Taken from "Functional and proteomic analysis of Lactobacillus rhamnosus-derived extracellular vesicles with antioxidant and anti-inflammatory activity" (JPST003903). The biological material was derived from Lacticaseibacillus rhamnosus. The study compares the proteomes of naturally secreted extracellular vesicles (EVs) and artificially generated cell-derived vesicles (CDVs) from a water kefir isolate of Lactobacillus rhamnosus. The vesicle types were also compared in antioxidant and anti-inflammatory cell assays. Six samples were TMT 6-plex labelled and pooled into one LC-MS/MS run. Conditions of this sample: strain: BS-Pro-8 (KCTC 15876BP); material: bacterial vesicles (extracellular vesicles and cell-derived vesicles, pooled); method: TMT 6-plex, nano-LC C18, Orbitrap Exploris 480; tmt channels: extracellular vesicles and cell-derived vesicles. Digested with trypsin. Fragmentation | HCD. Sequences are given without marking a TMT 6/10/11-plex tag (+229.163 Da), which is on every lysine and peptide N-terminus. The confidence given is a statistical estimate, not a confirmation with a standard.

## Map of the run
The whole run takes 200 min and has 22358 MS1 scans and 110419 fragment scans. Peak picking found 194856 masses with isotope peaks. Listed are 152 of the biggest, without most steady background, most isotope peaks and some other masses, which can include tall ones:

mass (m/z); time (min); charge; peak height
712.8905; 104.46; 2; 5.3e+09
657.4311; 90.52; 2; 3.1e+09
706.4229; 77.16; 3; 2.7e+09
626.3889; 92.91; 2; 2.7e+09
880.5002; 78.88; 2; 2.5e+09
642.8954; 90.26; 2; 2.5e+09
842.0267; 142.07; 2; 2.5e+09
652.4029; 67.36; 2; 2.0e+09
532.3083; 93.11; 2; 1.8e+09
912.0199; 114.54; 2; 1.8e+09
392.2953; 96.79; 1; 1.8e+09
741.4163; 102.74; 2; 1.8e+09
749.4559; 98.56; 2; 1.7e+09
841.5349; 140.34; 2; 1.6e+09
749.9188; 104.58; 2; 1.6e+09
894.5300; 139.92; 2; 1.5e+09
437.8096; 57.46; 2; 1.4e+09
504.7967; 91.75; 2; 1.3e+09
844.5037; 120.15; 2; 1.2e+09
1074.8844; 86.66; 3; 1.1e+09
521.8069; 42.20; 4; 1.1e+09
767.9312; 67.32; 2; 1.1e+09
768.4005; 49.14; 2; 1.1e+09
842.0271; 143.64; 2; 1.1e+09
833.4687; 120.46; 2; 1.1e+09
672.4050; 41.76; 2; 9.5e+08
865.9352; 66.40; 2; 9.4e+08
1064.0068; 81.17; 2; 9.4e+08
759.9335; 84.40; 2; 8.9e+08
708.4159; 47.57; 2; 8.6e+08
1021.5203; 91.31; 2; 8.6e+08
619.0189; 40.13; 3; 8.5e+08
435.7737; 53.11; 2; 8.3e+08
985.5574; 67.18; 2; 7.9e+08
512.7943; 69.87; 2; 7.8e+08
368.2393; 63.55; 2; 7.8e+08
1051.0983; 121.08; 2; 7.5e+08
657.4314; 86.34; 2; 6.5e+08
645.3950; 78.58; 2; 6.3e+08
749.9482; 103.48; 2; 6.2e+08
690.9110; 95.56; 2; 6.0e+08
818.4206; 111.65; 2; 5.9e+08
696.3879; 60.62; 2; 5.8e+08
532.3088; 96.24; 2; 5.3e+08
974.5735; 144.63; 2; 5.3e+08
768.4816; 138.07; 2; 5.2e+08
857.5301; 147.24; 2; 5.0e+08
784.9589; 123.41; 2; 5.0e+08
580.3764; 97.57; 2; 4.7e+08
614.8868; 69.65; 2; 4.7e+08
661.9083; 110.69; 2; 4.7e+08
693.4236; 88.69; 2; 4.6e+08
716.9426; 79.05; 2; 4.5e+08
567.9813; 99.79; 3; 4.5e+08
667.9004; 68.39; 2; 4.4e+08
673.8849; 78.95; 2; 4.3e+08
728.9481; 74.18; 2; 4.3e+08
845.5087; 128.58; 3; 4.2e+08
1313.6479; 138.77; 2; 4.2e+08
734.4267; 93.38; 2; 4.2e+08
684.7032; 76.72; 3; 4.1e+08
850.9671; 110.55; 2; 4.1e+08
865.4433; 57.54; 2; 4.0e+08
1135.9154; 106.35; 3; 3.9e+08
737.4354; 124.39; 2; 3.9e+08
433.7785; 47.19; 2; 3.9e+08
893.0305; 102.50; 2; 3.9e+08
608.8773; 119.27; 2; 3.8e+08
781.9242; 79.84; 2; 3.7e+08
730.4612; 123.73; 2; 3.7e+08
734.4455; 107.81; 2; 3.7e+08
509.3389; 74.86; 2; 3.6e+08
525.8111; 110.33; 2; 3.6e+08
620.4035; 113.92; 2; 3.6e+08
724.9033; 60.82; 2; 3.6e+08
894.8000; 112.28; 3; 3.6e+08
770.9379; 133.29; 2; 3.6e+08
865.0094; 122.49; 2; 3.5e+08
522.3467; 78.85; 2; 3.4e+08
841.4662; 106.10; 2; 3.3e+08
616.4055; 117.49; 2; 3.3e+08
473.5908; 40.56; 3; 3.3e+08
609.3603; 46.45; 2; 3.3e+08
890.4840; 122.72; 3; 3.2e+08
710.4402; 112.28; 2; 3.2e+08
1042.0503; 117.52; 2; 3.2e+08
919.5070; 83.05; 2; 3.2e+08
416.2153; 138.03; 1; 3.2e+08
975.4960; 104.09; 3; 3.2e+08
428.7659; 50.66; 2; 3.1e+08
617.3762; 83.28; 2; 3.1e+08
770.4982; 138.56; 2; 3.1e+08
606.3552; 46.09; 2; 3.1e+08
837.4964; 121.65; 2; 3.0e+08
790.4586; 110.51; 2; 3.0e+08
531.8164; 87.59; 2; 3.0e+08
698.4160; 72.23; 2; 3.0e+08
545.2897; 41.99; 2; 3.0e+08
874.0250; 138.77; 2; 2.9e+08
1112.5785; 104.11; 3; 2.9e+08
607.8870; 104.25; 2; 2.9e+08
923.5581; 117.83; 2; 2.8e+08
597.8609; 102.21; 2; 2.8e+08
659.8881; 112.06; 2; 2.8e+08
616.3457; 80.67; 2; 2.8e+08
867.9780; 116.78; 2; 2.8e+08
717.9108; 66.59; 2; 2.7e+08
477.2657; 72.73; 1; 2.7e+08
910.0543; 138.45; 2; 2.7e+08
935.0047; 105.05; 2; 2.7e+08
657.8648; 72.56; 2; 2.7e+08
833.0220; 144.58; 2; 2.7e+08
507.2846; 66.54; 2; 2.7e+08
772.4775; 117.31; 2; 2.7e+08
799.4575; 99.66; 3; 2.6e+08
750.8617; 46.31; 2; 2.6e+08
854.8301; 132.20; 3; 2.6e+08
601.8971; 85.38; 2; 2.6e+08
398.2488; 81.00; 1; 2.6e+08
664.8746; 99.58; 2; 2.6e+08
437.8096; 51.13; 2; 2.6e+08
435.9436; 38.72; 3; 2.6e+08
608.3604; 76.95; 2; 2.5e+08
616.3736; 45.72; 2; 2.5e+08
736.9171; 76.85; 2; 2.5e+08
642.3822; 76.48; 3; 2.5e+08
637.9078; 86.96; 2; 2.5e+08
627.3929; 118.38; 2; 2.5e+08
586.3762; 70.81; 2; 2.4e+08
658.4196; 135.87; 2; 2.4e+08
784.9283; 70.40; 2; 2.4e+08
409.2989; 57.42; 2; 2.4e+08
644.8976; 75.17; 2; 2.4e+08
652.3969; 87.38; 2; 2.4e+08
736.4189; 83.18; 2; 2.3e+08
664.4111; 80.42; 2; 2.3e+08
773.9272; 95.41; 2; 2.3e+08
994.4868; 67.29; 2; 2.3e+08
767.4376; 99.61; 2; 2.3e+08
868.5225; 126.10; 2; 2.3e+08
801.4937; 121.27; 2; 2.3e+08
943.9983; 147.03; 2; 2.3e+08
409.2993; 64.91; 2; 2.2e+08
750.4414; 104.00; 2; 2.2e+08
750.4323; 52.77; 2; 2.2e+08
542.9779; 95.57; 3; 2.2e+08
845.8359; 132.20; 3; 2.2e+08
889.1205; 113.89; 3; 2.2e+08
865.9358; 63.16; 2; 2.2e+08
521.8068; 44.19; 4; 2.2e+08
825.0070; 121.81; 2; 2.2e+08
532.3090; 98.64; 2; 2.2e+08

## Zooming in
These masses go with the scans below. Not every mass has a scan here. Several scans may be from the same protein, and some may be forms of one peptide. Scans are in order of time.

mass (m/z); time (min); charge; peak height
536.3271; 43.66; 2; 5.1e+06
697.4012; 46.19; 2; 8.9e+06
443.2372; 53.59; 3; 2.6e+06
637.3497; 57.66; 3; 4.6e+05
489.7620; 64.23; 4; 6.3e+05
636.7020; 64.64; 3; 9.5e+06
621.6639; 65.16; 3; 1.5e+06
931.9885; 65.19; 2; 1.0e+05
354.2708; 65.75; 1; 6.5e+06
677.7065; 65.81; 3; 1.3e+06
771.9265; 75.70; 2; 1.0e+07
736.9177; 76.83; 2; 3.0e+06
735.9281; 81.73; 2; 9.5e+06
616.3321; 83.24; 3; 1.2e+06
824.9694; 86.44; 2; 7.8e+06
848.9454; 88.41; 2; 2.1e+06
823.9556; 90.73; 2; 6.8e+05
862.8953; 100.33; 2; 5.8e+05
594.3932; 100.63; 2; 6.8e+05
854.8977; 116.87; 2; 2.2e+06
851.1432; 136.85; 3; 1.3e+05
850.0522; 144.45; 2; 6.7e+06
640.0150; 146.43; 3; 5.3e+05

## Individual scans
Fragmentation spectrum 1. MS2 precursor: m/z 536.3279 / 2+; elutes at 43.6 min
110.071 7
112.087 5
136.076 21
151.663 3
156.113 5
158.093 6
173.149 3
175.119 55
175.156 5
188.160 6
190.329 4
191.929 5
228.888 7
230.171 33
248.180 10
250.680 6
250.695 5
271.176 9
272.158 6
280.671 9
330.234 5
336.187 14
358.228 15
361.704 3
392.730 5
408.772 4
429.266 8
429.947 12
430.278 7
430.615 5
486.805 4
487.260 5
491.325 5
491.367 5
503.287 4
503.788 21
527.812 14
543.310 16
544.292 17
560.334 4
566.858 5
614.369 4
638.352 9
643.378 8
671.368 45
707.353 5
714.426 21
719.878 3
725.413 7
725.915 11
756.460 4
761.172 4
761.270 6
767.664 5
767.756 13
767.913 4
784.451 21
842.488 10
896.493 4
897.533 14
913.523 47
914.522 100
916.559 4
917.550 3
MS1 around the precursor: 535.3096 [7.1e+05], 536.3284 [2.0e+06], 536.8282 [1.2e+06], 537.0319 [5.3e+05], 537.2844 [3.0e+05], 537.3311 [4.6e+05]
Peak assignments: 112.087 [immonium R-NH3] | 158.093 [y1-NH3] | 175.119 [y1] | 230.171 [whole tag] | 271.176 [y2-NH3] | 330.234 [a1] | 358.228 [b1] | 429.266 [b2] | 527.812 [parent-NH3(2+)] | 543.310 [b3] | 671.368 [b4] | 714.426 [y6] | 756.460 [a5] | 784.451 [b5] | 897.533 [b6]
Sequences that fit:
1. QANQILR (secure, 99%)

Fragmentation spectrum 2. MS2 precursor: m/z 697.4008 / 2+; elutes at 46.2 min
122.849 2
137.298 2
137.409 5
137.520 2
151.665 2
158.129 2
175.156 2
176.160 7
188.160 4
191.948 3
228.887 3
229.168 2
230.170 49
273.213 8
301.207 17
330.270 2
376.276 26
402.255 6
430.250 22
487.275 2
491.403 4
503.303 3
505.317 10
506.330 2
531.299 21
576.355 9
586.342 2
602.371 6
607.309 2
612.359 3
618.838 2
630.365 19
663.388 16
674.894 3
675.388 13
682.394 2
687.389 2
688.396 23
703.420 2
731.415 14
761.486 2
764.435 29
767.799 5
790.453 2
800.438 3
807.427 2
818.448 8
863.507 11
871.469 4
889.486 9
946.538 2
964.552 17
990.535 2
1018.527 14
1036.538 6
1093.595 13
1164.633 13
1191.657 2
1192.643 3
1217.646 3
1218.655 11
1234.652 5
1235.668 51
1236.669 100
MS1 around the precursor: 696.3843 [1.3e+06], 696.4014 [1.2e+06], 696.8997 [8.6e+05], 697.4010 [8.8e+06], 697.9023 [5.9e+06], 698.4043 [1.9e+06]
Peak assignments: 230.170 [whole tag] | 273.213 [a1] | 301.207 [b1] | 376.276 [y1] | 402.255 [a2] | 430.250 [b2] | 503.303 [a3] | 505.317 [y2] | 531.299 [b3] | 576.355 [y3] | 602.371 [a4] | 612.359 [b4-H2O] | 630.365 [b4] | 663.388 [y4] | 688.396 [parent-H2O(2+)] | 703.420 [a5] | 731.415 [b5] | 764.435 [y5] | 790.453 [a6] | 800.438 [b6-H2O] | 818.448 [b6] | 863.507 [y6] | 871.469 [b7-H2O] | 889.486 [b7] | 946.538 [y7-H2O] | 964.552 [y7] | 990.535 [a8] | 1018.527 [b8] | 1093.595 [y8]
Sequences that fit:
1. AETVTSAEK (secure, 99%)

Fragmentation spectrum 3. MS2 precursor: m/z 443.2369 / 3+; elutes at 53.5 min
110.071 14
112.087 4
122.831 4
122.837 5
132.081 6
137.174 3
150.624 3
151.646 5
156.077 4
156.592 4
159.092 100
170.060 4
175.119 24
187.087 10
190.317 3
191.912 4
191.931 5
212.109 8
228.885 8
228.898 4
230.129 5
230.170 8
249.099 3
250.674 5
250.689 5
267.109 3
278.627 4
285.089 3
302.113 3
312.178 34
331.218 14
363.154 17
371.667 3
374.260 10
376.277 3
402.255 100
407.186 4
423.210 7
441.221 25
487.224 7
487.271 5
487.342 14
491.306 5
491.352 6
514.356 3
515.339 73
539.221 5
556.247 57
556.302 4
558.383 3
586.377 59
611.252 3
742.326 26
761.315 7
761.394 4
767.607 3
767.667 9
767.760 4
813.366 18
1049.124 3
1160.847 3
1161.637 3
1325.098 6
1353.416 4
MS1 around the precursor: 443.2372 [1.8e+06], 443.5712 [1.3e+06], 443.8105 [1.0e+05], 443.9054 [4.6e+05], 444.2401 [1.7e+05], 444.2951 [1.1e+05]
Peak assignments: 110.071 [immonium H] | 112.087 [immonium R-NH3] | 156.592 [y2(2+)] | 159.092 [immonium W] | 175.119 [y1] | 212.109 [y3-H2O(2+)] | 230.170 [whole tag] | 249.099 [EH-H2O internal] | 267.109 [EH internal] | 278.627 [y4(2+)] | 302.113 [WD internal] | 312.178 [y2] | 331.218 [b1] | 363.154 [y5-NH3(2+)] | 371.667 [y5(2+)] | 374.260 [a2] | 402.255 [b2] | 407.186 [y6(2+)] | 423.210 [y3-H2O] | 441.221 [y3] | 487.342 [a3] | 515.339 [b3] | 539.221 [y4-NH3] | 556.247 [y4] | 558.383 [a4] | 586.377 [b4] | 742.326 [y5] | 813.366 [y6]
Sequences that fit:
1. TAIAWDEHR (secure, 99%)

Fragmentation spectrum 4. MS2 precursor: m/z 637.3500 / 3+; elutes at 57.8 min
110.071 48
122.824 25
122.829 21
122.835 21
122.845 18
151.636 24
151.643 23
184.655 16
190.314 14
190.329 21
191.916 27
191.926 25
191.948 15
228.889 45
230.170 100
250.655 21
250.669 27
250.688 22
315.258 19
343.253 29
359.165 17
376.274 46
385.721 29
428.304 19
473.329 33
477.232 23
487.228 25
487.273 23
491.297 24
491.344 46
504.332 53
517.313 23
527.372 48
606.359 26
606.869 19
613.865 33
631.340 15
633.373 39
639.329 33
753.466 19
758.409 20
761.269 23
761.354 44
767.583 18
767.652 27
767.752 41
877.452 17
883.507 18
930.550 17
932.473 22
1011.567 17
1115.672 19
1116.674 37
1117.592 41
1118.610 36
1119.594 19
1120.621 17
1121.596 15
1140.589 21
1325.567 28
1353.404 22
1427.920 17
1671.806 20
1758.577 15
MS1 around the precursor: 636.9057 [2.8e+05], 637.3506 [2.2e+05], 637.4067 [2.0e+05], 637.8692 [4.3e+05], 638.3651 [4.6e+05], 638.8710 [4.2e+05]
Peak assignments: 110.071 [immonium H] | 230.170 [whole tag] | 376.274 [y1] | 385.721 [y4(2+)] | 428.304 [b2] | 504.332 [y2] | 527.372 [b3] | 631.340 [parent-H2O(3+)] | 633.373 [y3] | 639.329 [b9(2+)] | 753.466 [b5] | 1140.589 [b8]
Sequences that fit:
1. VVVPEEEEHEQK (secure, 99%)

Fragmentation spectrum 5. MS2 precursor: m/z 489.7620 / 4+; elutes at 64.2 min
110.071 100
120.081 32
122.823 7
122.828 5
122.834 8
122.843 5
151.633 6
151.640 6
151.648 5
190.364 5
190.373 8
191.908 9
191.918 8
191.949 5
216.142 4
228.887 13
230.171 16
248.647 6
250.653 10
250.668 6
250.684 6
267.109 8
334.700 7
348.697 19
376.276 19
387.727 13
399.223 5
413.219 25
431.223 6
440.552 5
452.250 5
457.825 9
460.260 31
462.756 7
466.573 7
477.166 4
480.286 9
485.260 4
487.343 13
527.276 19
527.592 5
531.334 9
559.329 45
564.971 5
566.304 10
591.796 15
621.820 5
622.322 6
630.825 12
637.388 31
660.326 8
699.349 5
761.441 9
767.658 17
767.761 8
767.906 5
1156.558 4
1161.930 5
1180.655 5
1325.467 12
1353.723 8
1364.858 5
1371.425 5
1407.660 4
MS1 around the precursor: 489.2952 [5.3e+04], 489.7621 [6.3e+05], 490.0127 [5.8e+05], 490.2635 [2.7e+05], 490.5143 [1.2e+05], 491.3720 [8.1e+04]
Peak assignments: 110.071 [immonium H] | 120.081 [immonium F] | 230.171 [whole tag] | 267.109 [HE internal] | 348.697 [b4(2+)] | 376.276 [y1] | 387.727 [y4(2+)] | 413.219 [b5(2+)] | 440.552 [b9(3+)] | 452.250 [y5(2+)] | 460.260 [b2] | 462.756 [b6(2+)] | 466.573 [y9(3+)] | 485.260 [parent-H2O(4+)] | 527.276 [b7(2+)] | 527.592 [b11(3+)] | 531.334 [a3] | 559.329 [b3] | 566.304 [y7(2+)] | 591.796 [b8(2+)] | 621.820 [y8-H2O(2+)] | 622.322 [y8-H2O(2+)+i] | 630.825 [y8(2+)] | 637.388 [y3] | 660.326 [b9(2+)] | 699.349 [y9(2+)]
Sequences that fit:
1. TEVHEVEEHFNK (secure, 99%)

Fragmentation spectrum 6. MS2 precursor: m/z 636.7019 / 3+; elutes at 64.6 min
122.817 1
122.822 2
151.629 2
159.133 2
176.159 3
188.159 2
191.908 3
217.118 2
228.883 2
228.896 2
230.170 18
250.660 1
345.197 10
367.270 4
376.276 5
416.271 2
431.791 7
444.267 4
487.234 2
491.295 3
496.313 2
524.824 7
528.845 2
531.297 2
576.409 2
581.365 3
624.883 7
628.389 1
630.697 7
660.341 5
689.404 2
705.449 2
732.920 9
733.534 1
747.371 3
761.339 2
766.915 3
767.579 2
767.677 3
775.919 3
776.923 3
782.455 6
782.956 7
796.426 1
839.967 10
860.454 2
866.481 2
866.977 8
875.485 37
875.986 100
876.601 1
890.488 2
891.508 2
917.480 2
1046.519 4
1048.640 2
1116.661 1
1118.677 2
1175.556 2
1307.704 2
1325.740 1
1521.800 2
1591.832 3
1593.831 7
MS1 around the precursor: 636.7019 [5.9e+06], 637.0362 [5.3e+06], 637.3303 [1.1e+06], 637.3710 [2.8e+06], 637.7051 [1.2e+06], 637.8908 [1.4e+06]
Peak assignments: 230.170 [whole tag] | 345.197 [b1] | 367.270 [y2(2+)] | 376.276 [y1] | 416.271 [a2] | 431.791 [y3(2+)] | 444.267 [b2] | 496.313 [y4(2+)] | 524.824 [y5(2+)] | 531.297 [b3] | 581.365 [y6(2+)] | 624.883 [y7(2+)] | 630.697 [parent-H2O(3+)] | 660.341 [b4] | 689.404 [y8(2+)] | 732.920 [y9(2+)] | 733.534 [y2] | 747.371 [b5] | 766.915 [b10(2+)] | 782.455 [y10(2+)] | 782.956 [y10(2+)+i] | 860.454 [b6] | 917.480 [b7] | 1046.519 [b8] | 1048.640 [y5] | 1175.556 [b9]
Sequences that fit:
1. DVSESLGEEKK (secure, 99%)

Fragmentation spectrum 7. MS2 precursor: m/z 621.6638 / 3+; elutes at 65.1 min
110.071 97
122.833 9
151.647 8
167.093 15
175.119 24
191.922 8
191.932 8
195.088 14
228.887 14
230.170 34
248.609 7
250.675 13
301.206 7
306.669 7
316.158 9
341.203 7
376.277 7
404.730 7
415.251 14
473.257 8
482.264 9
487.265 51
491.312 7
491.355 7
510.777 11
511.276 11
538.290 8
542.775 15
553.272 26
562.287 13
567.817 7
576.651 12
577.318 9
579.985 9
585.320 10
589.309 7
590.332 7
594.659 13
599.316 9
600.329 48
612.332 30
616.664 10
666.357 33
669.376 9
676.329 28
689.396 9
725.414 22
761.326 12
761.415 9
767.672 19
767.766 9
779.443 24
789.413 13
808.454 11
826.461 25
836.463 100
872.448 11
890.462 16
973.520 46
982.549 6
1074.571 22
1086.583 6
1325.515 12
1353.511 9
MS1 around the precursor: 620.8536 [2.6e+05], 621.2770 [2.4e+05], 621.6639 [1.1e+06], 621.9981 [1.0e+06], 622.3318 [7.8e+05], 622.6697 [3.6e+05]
Peak assignments: 110.071 [immonium H] | 167.093 [HG-CO internal] | 175.119 [y1] | 195.088 [HG internal] | 230.170 [whole tag] | 301.206 [b1] | 415.251 [b2] | 487.265 [y8(2+)] | 542.775 [b8(2+)] | 553.272 [y4] | 562.287 [b3] | 585.320 [y10-H2O(2+)] | 599.316 [b9(2+)] | 600.329 [parent-CH4SO(3+)] | 612.332 [b4-CH4SO] | 666.357 [y5] | 676.329 [b4] | 725.414 [b5-CH4SO] | 761.415 [a5] | 779.443 [y6] | 789.413 [b5] | 826.461 [b6-CH4SO] | 836.463 [y7] | 872.448 [b6-H2O] | 890.462 [b6] | 973.520 [y8] | 1074.571 [y9]
Sequences that fit:
1. ANM(+15.99)NLTHGLIYSQR (secure, 99%)

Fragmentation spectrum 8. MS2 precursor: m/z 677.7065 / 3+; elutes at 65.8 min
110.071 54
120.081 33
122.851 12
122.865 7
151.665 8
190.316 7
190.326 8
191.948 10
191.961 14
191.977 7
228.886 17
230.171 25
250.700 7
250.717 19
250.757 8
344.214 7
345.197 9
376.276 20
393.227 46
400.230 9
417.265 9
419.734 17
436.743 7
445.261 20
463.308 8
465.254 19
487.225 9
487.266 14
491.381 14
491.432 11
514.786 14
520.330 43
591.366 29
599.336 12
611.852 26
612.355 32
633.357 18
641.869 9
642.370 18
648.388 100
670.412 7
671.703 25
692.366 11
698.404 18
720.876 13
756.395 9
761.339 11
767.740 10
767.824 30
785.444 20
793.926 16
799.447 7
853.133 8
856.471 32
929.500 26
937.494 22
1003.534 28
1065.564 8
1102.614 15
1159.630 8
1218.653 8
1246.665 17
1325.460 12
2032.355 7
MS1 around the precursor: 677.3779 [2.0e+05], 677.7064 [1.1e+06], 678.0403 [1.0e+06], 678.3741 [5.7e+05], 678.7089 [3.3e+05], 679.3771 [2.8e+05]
Peak assignments: 110.071 [immonium H] | 120.081 [immonium F] | 230.171 [whole tag] | 344.214 [b1] | 376.276 [y1] | 393.227 [y6(2+)] | 417.265 [a2] | 436.743 [y7(2+)] | 445.261 [b2] | 463.308 [y2] | 465.254 [y8(2+)] | 514.786 [y9(2+)] | 520.330 [y3] | 591.366 [y4] | 599.336 [b4] | 648.388 [y5] | 670.412 [a5] | 671.703 [parent-H2O(3+)] | 692.366 [b12(2+)] | 698.404 [b5] | 720.876 [b13(2+)] | 756.395 [b14(2+)] | 785.444 [y6] | 793.926 [y15(2+)] | 799.447 [b6] | 856.471 [b7] | 929.500 [y8] | 1003.534 [b8] | 1102.614 [b9] | 1159.630 [b10] | 1246.665 [b11]
Sequences that fit:
1. NTPGVTGFVGSHGAGSK (secure, 99%)

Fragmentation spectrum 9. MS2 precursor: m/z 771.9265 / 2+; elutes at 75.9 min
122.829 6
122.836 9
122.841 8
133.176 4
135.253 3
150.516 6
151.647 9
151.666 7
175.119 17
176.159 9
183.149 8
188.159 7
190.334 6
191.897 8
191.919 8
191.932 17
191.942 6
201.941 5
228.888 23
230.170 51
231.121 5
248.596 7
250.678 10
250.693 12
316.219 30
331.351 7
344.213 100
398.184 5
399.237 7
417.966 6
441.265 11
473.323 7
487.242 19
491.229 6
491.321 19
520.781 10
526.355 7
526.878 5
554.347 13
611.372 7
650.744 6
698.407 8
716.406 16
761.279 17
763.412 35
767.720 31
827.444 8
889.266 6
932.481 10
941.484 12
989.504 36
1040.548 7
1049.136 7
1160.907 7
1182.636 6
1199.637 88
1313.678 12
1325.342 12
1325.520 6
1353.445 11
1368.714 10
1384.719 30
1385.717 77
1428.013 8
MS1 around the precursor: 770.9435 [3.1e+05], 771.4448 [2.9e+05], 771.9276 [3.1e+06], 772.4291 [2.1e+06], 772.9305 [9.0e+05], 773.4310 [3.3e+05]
Peak assignments: 175.119 [y1] | 230.170 [whole tag] | 316.219 [a1] | 344.213 [b1] | 399.237 [y4-NH3] | 441.265 [b2] | 526.355 [a3] | 554.347 [b3] | 611.372 [b4] | 698.407 [b5] | 716.406 [y7] | 763.412 [parent-NH3(2+)] | 827.444 [b6] | 932.481 [y9] | 941.484 [b7] | 989.504 [y10] | 1040.548 [b8] | 1199.637 [y12] | 1368.714 [b12]
Sequences that fit:
1. NPIGSENVSGLAR (secure, 99%)

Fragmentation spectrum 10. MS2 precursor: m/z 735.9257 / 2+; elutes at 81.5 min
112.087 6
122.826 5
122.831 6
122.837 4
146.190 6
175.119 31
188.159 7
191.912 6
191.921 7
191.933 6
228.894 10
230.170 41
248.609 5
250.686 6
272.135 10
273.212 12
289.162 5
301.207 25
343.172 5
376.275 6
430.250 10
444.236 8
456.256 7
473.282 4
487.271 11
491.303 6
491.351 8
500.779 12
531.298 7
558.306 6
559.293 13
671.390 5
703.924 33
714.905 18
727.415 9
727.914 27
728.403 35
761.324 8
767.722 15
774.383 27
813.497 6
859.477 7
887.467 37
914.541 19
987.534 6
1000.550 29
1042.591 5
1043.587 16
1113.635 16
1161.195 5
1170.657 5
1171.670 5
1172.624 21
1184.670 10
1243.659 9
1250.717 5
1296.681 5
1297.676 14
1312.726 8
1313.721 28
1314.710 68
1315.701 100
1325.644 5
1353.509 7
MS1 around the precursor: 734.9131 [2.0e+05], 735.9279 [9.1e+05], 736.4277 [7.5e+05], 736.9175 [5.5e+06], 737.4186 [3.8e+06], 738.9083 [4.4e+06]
Peak assignments: 112.087 [immonium R-NH3] | 175.119 [y1] | 230.170 [whole tag] | 273.212 [a1] | 301.207 [b1] | 558.306 [b3] | 671.390 [b4] | 727.415 [parent-NH3(2+)] | 859.477 [b6] | 987.534 [b7] | 1042.591 [y9] | 1170.657 [y10] | 1171.670 [y10+i]
Sequences that fit:
1. AQEISTQVLPR (probable, 90%)
Probably mixed in: AEETNIILANR (2+, m/z 736.92): 289.162 [y2] | 430.250 [b2] | 473.282 [y4] | 559.293 [b3] | 774.383 [b5] | 813.497 [y7] | 887.467 [b6] | 914.541 [y8] | 1000.550 [b7] | 1043.587 [y9] | 1113.635 [b8] | 1172.624 [y10] | 1184.670 [b9]

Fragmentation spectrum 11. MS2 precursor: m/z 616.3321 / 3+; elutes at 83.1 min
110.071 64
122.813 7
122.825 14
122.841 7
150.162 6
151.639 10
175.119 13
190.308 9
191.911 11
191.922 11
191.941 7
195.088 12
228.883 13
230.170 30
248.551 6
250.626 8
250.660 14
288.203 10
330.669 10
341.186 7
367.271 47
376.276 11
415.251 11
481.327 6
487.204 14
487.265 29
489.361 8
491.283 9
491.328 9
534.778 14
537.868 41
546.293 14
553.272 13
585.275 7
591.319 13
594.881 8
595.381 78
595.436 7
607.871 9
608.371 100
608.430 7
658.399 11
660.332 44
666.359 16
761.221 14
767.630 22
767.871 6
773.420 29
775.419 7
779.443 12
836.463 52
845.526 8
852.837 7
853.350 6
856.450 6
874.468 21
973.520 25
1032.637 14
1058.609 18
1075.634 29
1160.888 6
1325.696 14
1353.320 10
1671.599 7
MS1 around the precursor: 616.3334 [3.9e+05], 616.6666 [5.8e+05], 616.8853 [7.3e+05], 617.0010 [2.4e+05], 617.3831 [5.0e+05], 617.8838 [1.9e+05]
Compared with scan 7, the neutral mass is about 16.00 Da lighter. The peaks in common include that scan's b2, y1, y4, y5, y6, y7, y8 and y8(2+). Shifted by that mass, divided by the ion's charge: scan 7's b3 to 546.293, b4 to 660.332, b5 to 773.420, b6 to 874.468, b8(2+) to 534.778.
Peak assignments: 110.071 [immonium H] | 175.119 [y1] | 230.170 [whole tag] | 415.251 [b2] | 487.265 [y8(2+)] | 534.778 [b8(2+)] | 546.293 [b3] | 553.272 [y4] | 591.319 [b9(2+)] | 660.332 [b4] | 666.359 [y5] | 773.420 [b5] | 779.443 [y6] | 836.463 [y7] | 856.450 [b6-H2O] | 874.468 [b6] | 973.520 [y8]
Sequences that fit:
1. ANMNLTHGLIYSQR (secure, 99%)

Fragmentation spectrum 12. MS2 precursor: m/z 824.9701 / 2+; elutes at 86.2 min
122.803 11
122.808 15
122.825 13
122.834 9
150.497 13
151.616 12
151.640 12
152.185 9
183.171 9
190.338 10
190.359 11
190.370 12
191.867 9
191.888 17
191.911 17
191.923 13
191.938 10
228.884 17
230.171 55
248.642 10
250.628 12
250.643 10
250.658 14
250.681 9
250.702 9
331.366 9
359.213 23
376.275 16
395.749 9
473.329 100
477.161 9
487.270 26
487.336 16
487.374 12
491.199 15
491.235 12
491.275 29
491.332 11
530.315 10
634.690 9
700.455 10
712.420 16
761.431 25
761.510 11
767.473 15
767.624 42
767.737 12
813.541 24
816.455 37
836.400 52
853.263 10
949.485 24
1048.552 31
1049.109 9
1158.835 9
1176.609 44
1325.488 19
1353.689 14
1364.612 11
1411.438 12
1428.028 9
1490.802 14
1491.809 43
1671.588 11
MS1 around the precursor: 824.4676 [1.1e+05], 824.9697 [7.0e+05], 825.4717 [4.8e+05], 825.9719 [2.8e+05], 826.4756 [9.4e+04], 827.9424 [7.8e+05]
Peak assignments: 230.171 [whole tag] | 359.213 [b1] | 376.275 [y1] | 473.329 [y2] | 487.270 [b2] | 530.315 [a3] | 700.455 [y4] | 813.541 [y5] | 816.455 [parent-NH3(2+)] | 836.400 [b5] | 949.485 [b6] | 1048.552 [b7] | 1176.609 [b8]
Sequences that fit:
1. EQAYDLVQPK (secure, 99%)

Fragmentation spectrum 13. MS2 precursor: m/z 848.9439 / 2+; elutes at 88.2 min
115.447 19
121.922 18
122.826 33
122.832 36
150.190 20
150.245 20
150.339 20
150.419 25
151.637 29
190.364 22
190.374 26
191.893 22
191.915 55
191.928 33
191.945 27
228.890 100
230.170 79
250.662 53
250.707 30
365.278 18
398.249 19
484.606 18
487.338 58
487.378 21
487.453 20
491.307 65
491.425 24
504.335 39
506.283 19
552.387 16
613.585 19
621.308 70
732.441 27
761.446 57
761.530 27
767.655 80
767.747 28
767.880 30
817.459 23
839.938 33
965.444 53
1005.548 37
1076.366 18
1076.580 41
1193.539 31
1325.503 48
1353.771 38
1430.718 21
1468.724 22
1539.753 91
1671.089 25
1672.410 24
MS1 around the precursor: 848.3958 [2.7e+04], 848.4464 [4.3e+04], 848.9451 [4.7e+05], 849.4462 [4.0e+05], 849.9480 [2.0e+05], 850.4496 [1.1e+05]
Peak assignments: 230.170 [whole tag] | 504.335 [y3] | 506.283 [b2] | 621.308 [b3] | 732.441 [y5] | 839.938 [parent-H2O(2+)] | 965.444 [b7] | 1005.548 [y8] | 1076.580 [y9]
Sequences that fit:
1. FEDAASDVEAGK (probable, 90%)

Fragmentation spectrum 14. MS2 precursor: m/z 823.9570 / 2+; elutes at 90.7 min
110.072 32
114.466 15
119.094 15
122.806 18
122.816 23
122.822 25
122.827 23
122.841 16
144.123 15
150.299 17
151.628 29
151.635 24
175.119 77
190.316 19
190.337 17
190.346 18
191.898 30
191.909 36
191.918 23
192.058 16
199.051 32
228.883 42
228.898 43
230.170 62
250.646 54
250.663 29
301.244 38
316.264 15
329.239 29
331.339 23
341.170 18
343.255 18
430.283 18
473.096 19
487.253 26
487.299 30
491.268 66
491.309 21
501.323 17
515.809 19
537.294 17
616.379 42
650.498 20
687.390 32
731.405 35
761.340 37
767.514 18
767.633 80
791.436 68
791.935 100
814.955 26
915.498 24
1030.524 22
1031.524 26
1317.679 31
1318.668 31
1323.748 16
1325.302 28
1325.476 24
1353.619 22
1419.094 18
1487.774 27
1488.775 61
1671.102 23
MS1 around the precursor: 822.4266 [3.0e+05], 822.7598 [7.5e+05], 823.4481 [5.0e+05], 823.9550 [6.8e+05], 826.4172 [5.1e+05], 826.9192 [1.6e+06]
Peak assignments: 175.119 [y1] | 230.170 [whole tag] | 301.244 [a1] | 329.239 [b1] | 430.283 [b2] | 616.379 [y5] | 687.390 [b4] | 731.405 [y6] | 915.498 [b6] | 1030.524 [b7] | 1031.524 [b7+i] | 1317.679 [y11]
Sequences that fit:
1. VTQEIDDQVTIR selected as M+1 (secure, 99%)

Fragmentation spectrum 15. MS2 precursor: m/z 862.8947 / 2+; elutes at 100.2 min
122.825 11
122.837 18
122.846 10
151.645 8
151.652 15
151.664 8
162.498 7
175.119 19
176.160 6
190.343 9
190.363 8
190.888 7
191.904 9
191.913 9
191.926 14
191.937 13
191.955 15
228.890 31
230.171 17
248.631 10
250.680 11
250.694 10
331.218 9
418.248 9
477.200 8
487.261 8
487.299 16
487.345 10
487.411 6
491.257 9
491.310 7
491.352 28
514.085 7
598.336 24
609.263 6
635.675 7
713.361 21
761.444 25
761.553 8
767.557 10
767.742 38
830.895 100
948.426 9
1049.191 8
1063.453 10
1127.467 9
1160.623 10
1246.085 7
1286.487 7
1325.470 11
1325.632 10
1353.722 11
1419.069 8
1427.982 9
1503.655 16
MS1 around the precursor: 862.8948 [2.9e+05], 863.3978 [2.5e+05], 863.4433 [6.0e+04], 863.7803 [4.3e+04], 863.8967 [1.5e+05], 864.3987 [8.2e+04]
Peak assignments: 175.119 [y1] | 230.171 [whole tag] | 331.218 [b1] | 418.248 [b2] | 598.336 [y4] | 713.361 [y5] | 830.895 [parent-CH4SO(2+)] | 948.426 [b7-CH4SO] | 1063.453 [b8-CH4SO] | 1127.467 [b8]
Sequences that fit:
1. TSSM(+15.99)NMDDYIFR (uncertain, 60%)
2. TSSMNM(+15.99)DDYIFR (outside chance, 30%)

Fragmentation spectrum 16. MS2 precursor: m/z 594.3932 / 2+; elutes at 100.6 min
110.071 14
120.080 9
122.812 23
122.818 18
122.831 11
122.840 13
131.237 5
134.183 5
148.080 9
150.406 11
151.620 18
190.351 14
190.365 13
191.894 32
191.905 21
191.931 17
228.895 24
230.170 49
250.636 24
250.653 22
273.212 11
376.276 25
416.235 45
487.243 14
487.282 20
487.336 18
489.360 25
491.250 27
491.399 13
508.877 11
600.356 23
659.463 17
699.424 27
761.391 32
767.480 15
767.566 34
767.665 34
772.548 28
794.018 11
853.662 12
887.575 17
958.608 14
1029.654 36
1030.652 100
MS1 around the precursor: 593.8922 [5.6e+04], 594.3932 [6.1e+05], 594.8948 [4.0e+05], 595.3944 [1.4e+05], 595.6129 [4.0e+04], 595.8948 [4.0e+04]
Peak assignments: 230.170 [whole tag] | 273.212 [a1] | 376.276 [y1] | 416.235 [b2] | 489.360 [y2] | 600.356 [b4] | 659.463 [y4] | 699.424 [b5] | 772.548 [y5] | 887.575 [y6]
Sequences that fit:
1. ADLAVLK (secure, 99%)

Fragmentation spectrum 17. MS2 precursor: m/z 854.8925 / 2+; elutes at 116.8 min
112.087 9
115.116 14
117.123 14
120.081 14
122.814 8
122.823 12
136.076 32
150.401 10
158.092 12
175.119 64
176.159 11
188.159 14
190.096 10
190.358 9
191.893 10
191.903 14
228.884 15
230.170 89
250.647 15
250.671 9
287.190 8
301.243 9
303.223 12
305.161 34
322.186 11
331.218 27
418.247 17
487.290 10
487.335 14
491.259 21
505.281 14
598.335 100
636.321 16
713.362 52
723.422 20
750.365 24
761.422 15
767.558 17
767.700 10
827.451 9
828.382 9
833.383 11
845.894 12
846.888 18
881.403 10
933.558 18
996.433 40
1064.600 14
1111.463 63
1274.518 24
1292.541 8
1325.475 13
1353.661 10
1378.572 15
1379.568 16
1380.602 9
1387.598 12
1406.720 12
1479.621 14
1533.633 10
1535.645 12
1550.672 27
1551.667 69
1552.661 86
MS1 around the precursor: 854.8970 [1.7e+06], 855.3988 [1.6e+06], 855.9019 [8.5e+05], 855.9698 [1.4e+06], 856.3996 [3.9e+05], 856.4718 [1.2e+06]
Peak assignments: 112.087 [immonium R-NH3] | 120.081 [immonium F] | 136.076 [immonium Y] | 158.092 [y1-NH3] | 175.119 [y1] | 230.170 [whole tag] | 303.223 [a1] | 305.161 [y2-NH3] | 322.186 [y2] | 331.218 [b1] | 418.247 [b2] | 505.281 [b3] | 598.335 [y4] | 636.321 [b4] | 713.362 [y5] | 750.365 [b5] | 828.382 [y6] | 845.894 [parent-H2O(2+)] | 881.403 [b6] | 996.433 [b7] | 1111.463 [b8] | 1274.518 [b9] | 1378.572 [y11] | 1379.568 [y11+i] | 1387.598 [b10]
Sequences that fit:
1. TSSMNMDDYIFR (probable, 90%)

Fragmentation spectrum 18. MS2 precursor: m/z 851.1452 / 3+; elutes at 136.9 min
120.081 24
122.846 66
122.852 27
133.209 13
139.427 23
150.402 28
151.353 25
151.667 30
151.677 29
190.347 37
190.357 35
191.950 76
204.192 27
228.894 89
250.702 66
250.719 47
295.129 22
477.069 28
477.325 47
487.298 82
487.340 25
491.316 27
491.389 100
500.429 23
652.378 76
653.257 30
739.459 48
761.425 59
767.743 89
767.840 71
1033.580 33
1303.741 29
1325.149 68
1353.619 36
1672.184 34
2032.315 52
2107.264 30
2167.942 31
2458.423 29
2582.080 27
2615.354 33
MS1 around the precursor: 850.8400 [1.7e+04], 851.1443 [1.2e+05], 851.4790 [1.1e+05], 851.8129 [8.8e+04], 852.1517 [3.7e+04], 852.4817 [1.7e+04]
Peak assignments: 120.081 [immonium F] | 477.325 [y2] | 487.298 [b3] | 652.378 [y10(2+)] | 739.459 [y4] | 1033.580 [b9] | 1303.741 [y10]
Sequences that fit:
1. ISGAVGTFANTPPAVEAYVTK (outside chance, 35%)

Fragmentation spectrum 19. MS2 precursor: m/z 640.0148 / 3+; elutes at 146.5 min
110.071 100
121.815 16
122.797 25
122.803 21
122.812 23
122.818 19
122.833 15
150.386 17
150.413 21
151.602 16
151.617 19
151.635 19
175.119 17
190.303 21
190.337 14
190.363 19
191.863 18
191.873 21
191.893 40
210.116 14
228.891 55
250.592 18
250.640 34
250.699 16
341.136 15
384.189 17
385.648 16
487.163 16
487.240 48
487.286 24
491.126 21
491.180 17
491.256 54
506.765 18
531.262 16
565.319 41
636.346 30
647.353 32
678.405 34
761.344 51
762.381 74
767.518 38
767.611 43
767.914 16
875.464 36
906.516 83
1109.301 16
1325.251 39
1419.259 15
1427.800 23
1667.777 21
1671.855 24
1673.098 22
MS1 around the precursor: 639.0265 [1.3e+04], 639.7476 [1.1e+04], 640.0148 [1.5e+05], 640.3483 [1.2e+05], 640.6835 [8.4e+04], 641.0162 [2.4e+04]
Peak assignments: 110.071 [immonium H] | 175.119 [y1] | 384.189 [y3-NH3] | 506.765 [y8(2+)] | 531.262 [y4-NH3] | 565.319 [b3] | 636.346 [b9(2+)] | 647.353 [y5] | 678.405 [b4] | 762.381 [y6] | 875.464 [y7] | 906.516 [b6]
Sequences that fit:
1. FTSILDHLDVFPER (secure, 99%)

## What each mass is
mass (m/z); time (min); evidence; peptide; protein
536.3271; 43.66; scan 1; QANQILR; purB
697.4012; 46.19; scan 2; AETVTSAEK; nusG
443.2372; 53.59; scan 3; TAIAWDEHR; purB
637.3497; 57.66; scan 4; VVVPEEEEHEQK; nusG
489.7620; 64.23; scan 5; TEVHEVEEHFNK; purB
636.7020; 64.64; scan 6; DVSESLGEEKK; purB
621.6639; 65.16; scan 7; ANM(+15.99)NLTHGLIYSQR; purB
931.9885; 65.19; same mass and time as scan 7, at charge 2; ANM(+15.99)NLTHGLIYSQR; purB
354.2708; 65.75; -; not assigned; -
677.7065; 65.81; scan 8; NTPGVTGFVGSHGAGSK; nusG
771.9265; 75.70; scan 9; NPIGSENVSGLAR; purB
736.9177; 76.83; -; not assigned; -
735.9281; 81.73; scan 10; AQEISTQVLPR; purB
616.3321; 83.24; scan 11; ANMNLTHGLIYSQR; purB
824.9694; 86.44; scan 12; EQAYDLVQPK; purB
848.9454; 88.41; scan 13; FEDAASDVEAGK; purB
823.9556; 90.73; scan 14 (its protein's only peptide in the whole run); VTQEIDDQVTIR selected as M+1; cah (rests on one peptide)
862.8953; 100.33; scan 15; TSSM(+15.99)NMDDYIFR (site uncertain); nusG
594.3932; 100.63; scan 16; ADLAVLK; purB
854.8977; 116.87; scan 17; TSSMNMDDYIFR; nusG
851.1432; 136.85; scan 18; ISGAVGTFANTPPAVEAYVTK (only a guess); purB, if the peptide is right
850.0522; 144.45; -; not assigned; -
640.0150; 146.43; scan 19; FTSILDHLDVFPER; purB

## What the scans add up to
- Scans 1, 3, 5, 6, 7, 9, 10, 11, 12, 13, 16 and 19: 11 peptides of Adenylosuccinate lyase (purB, A0A508YXX7). These scans cover residues 76-86, 108-121, 168-179, 206-216, 246-257, 270-282, 327-340, 343-356 and 369-387 of its 431 residues. Scan 18 may belong here too.
- Scans 2, 4, 8, 15 and 17: 4 peptides of Transcription termination/antitermination protein NusG (nusG, A0A0D6U5L6). These scans cover residues 2-10, 33-56 and 88-104 of its 184 residues.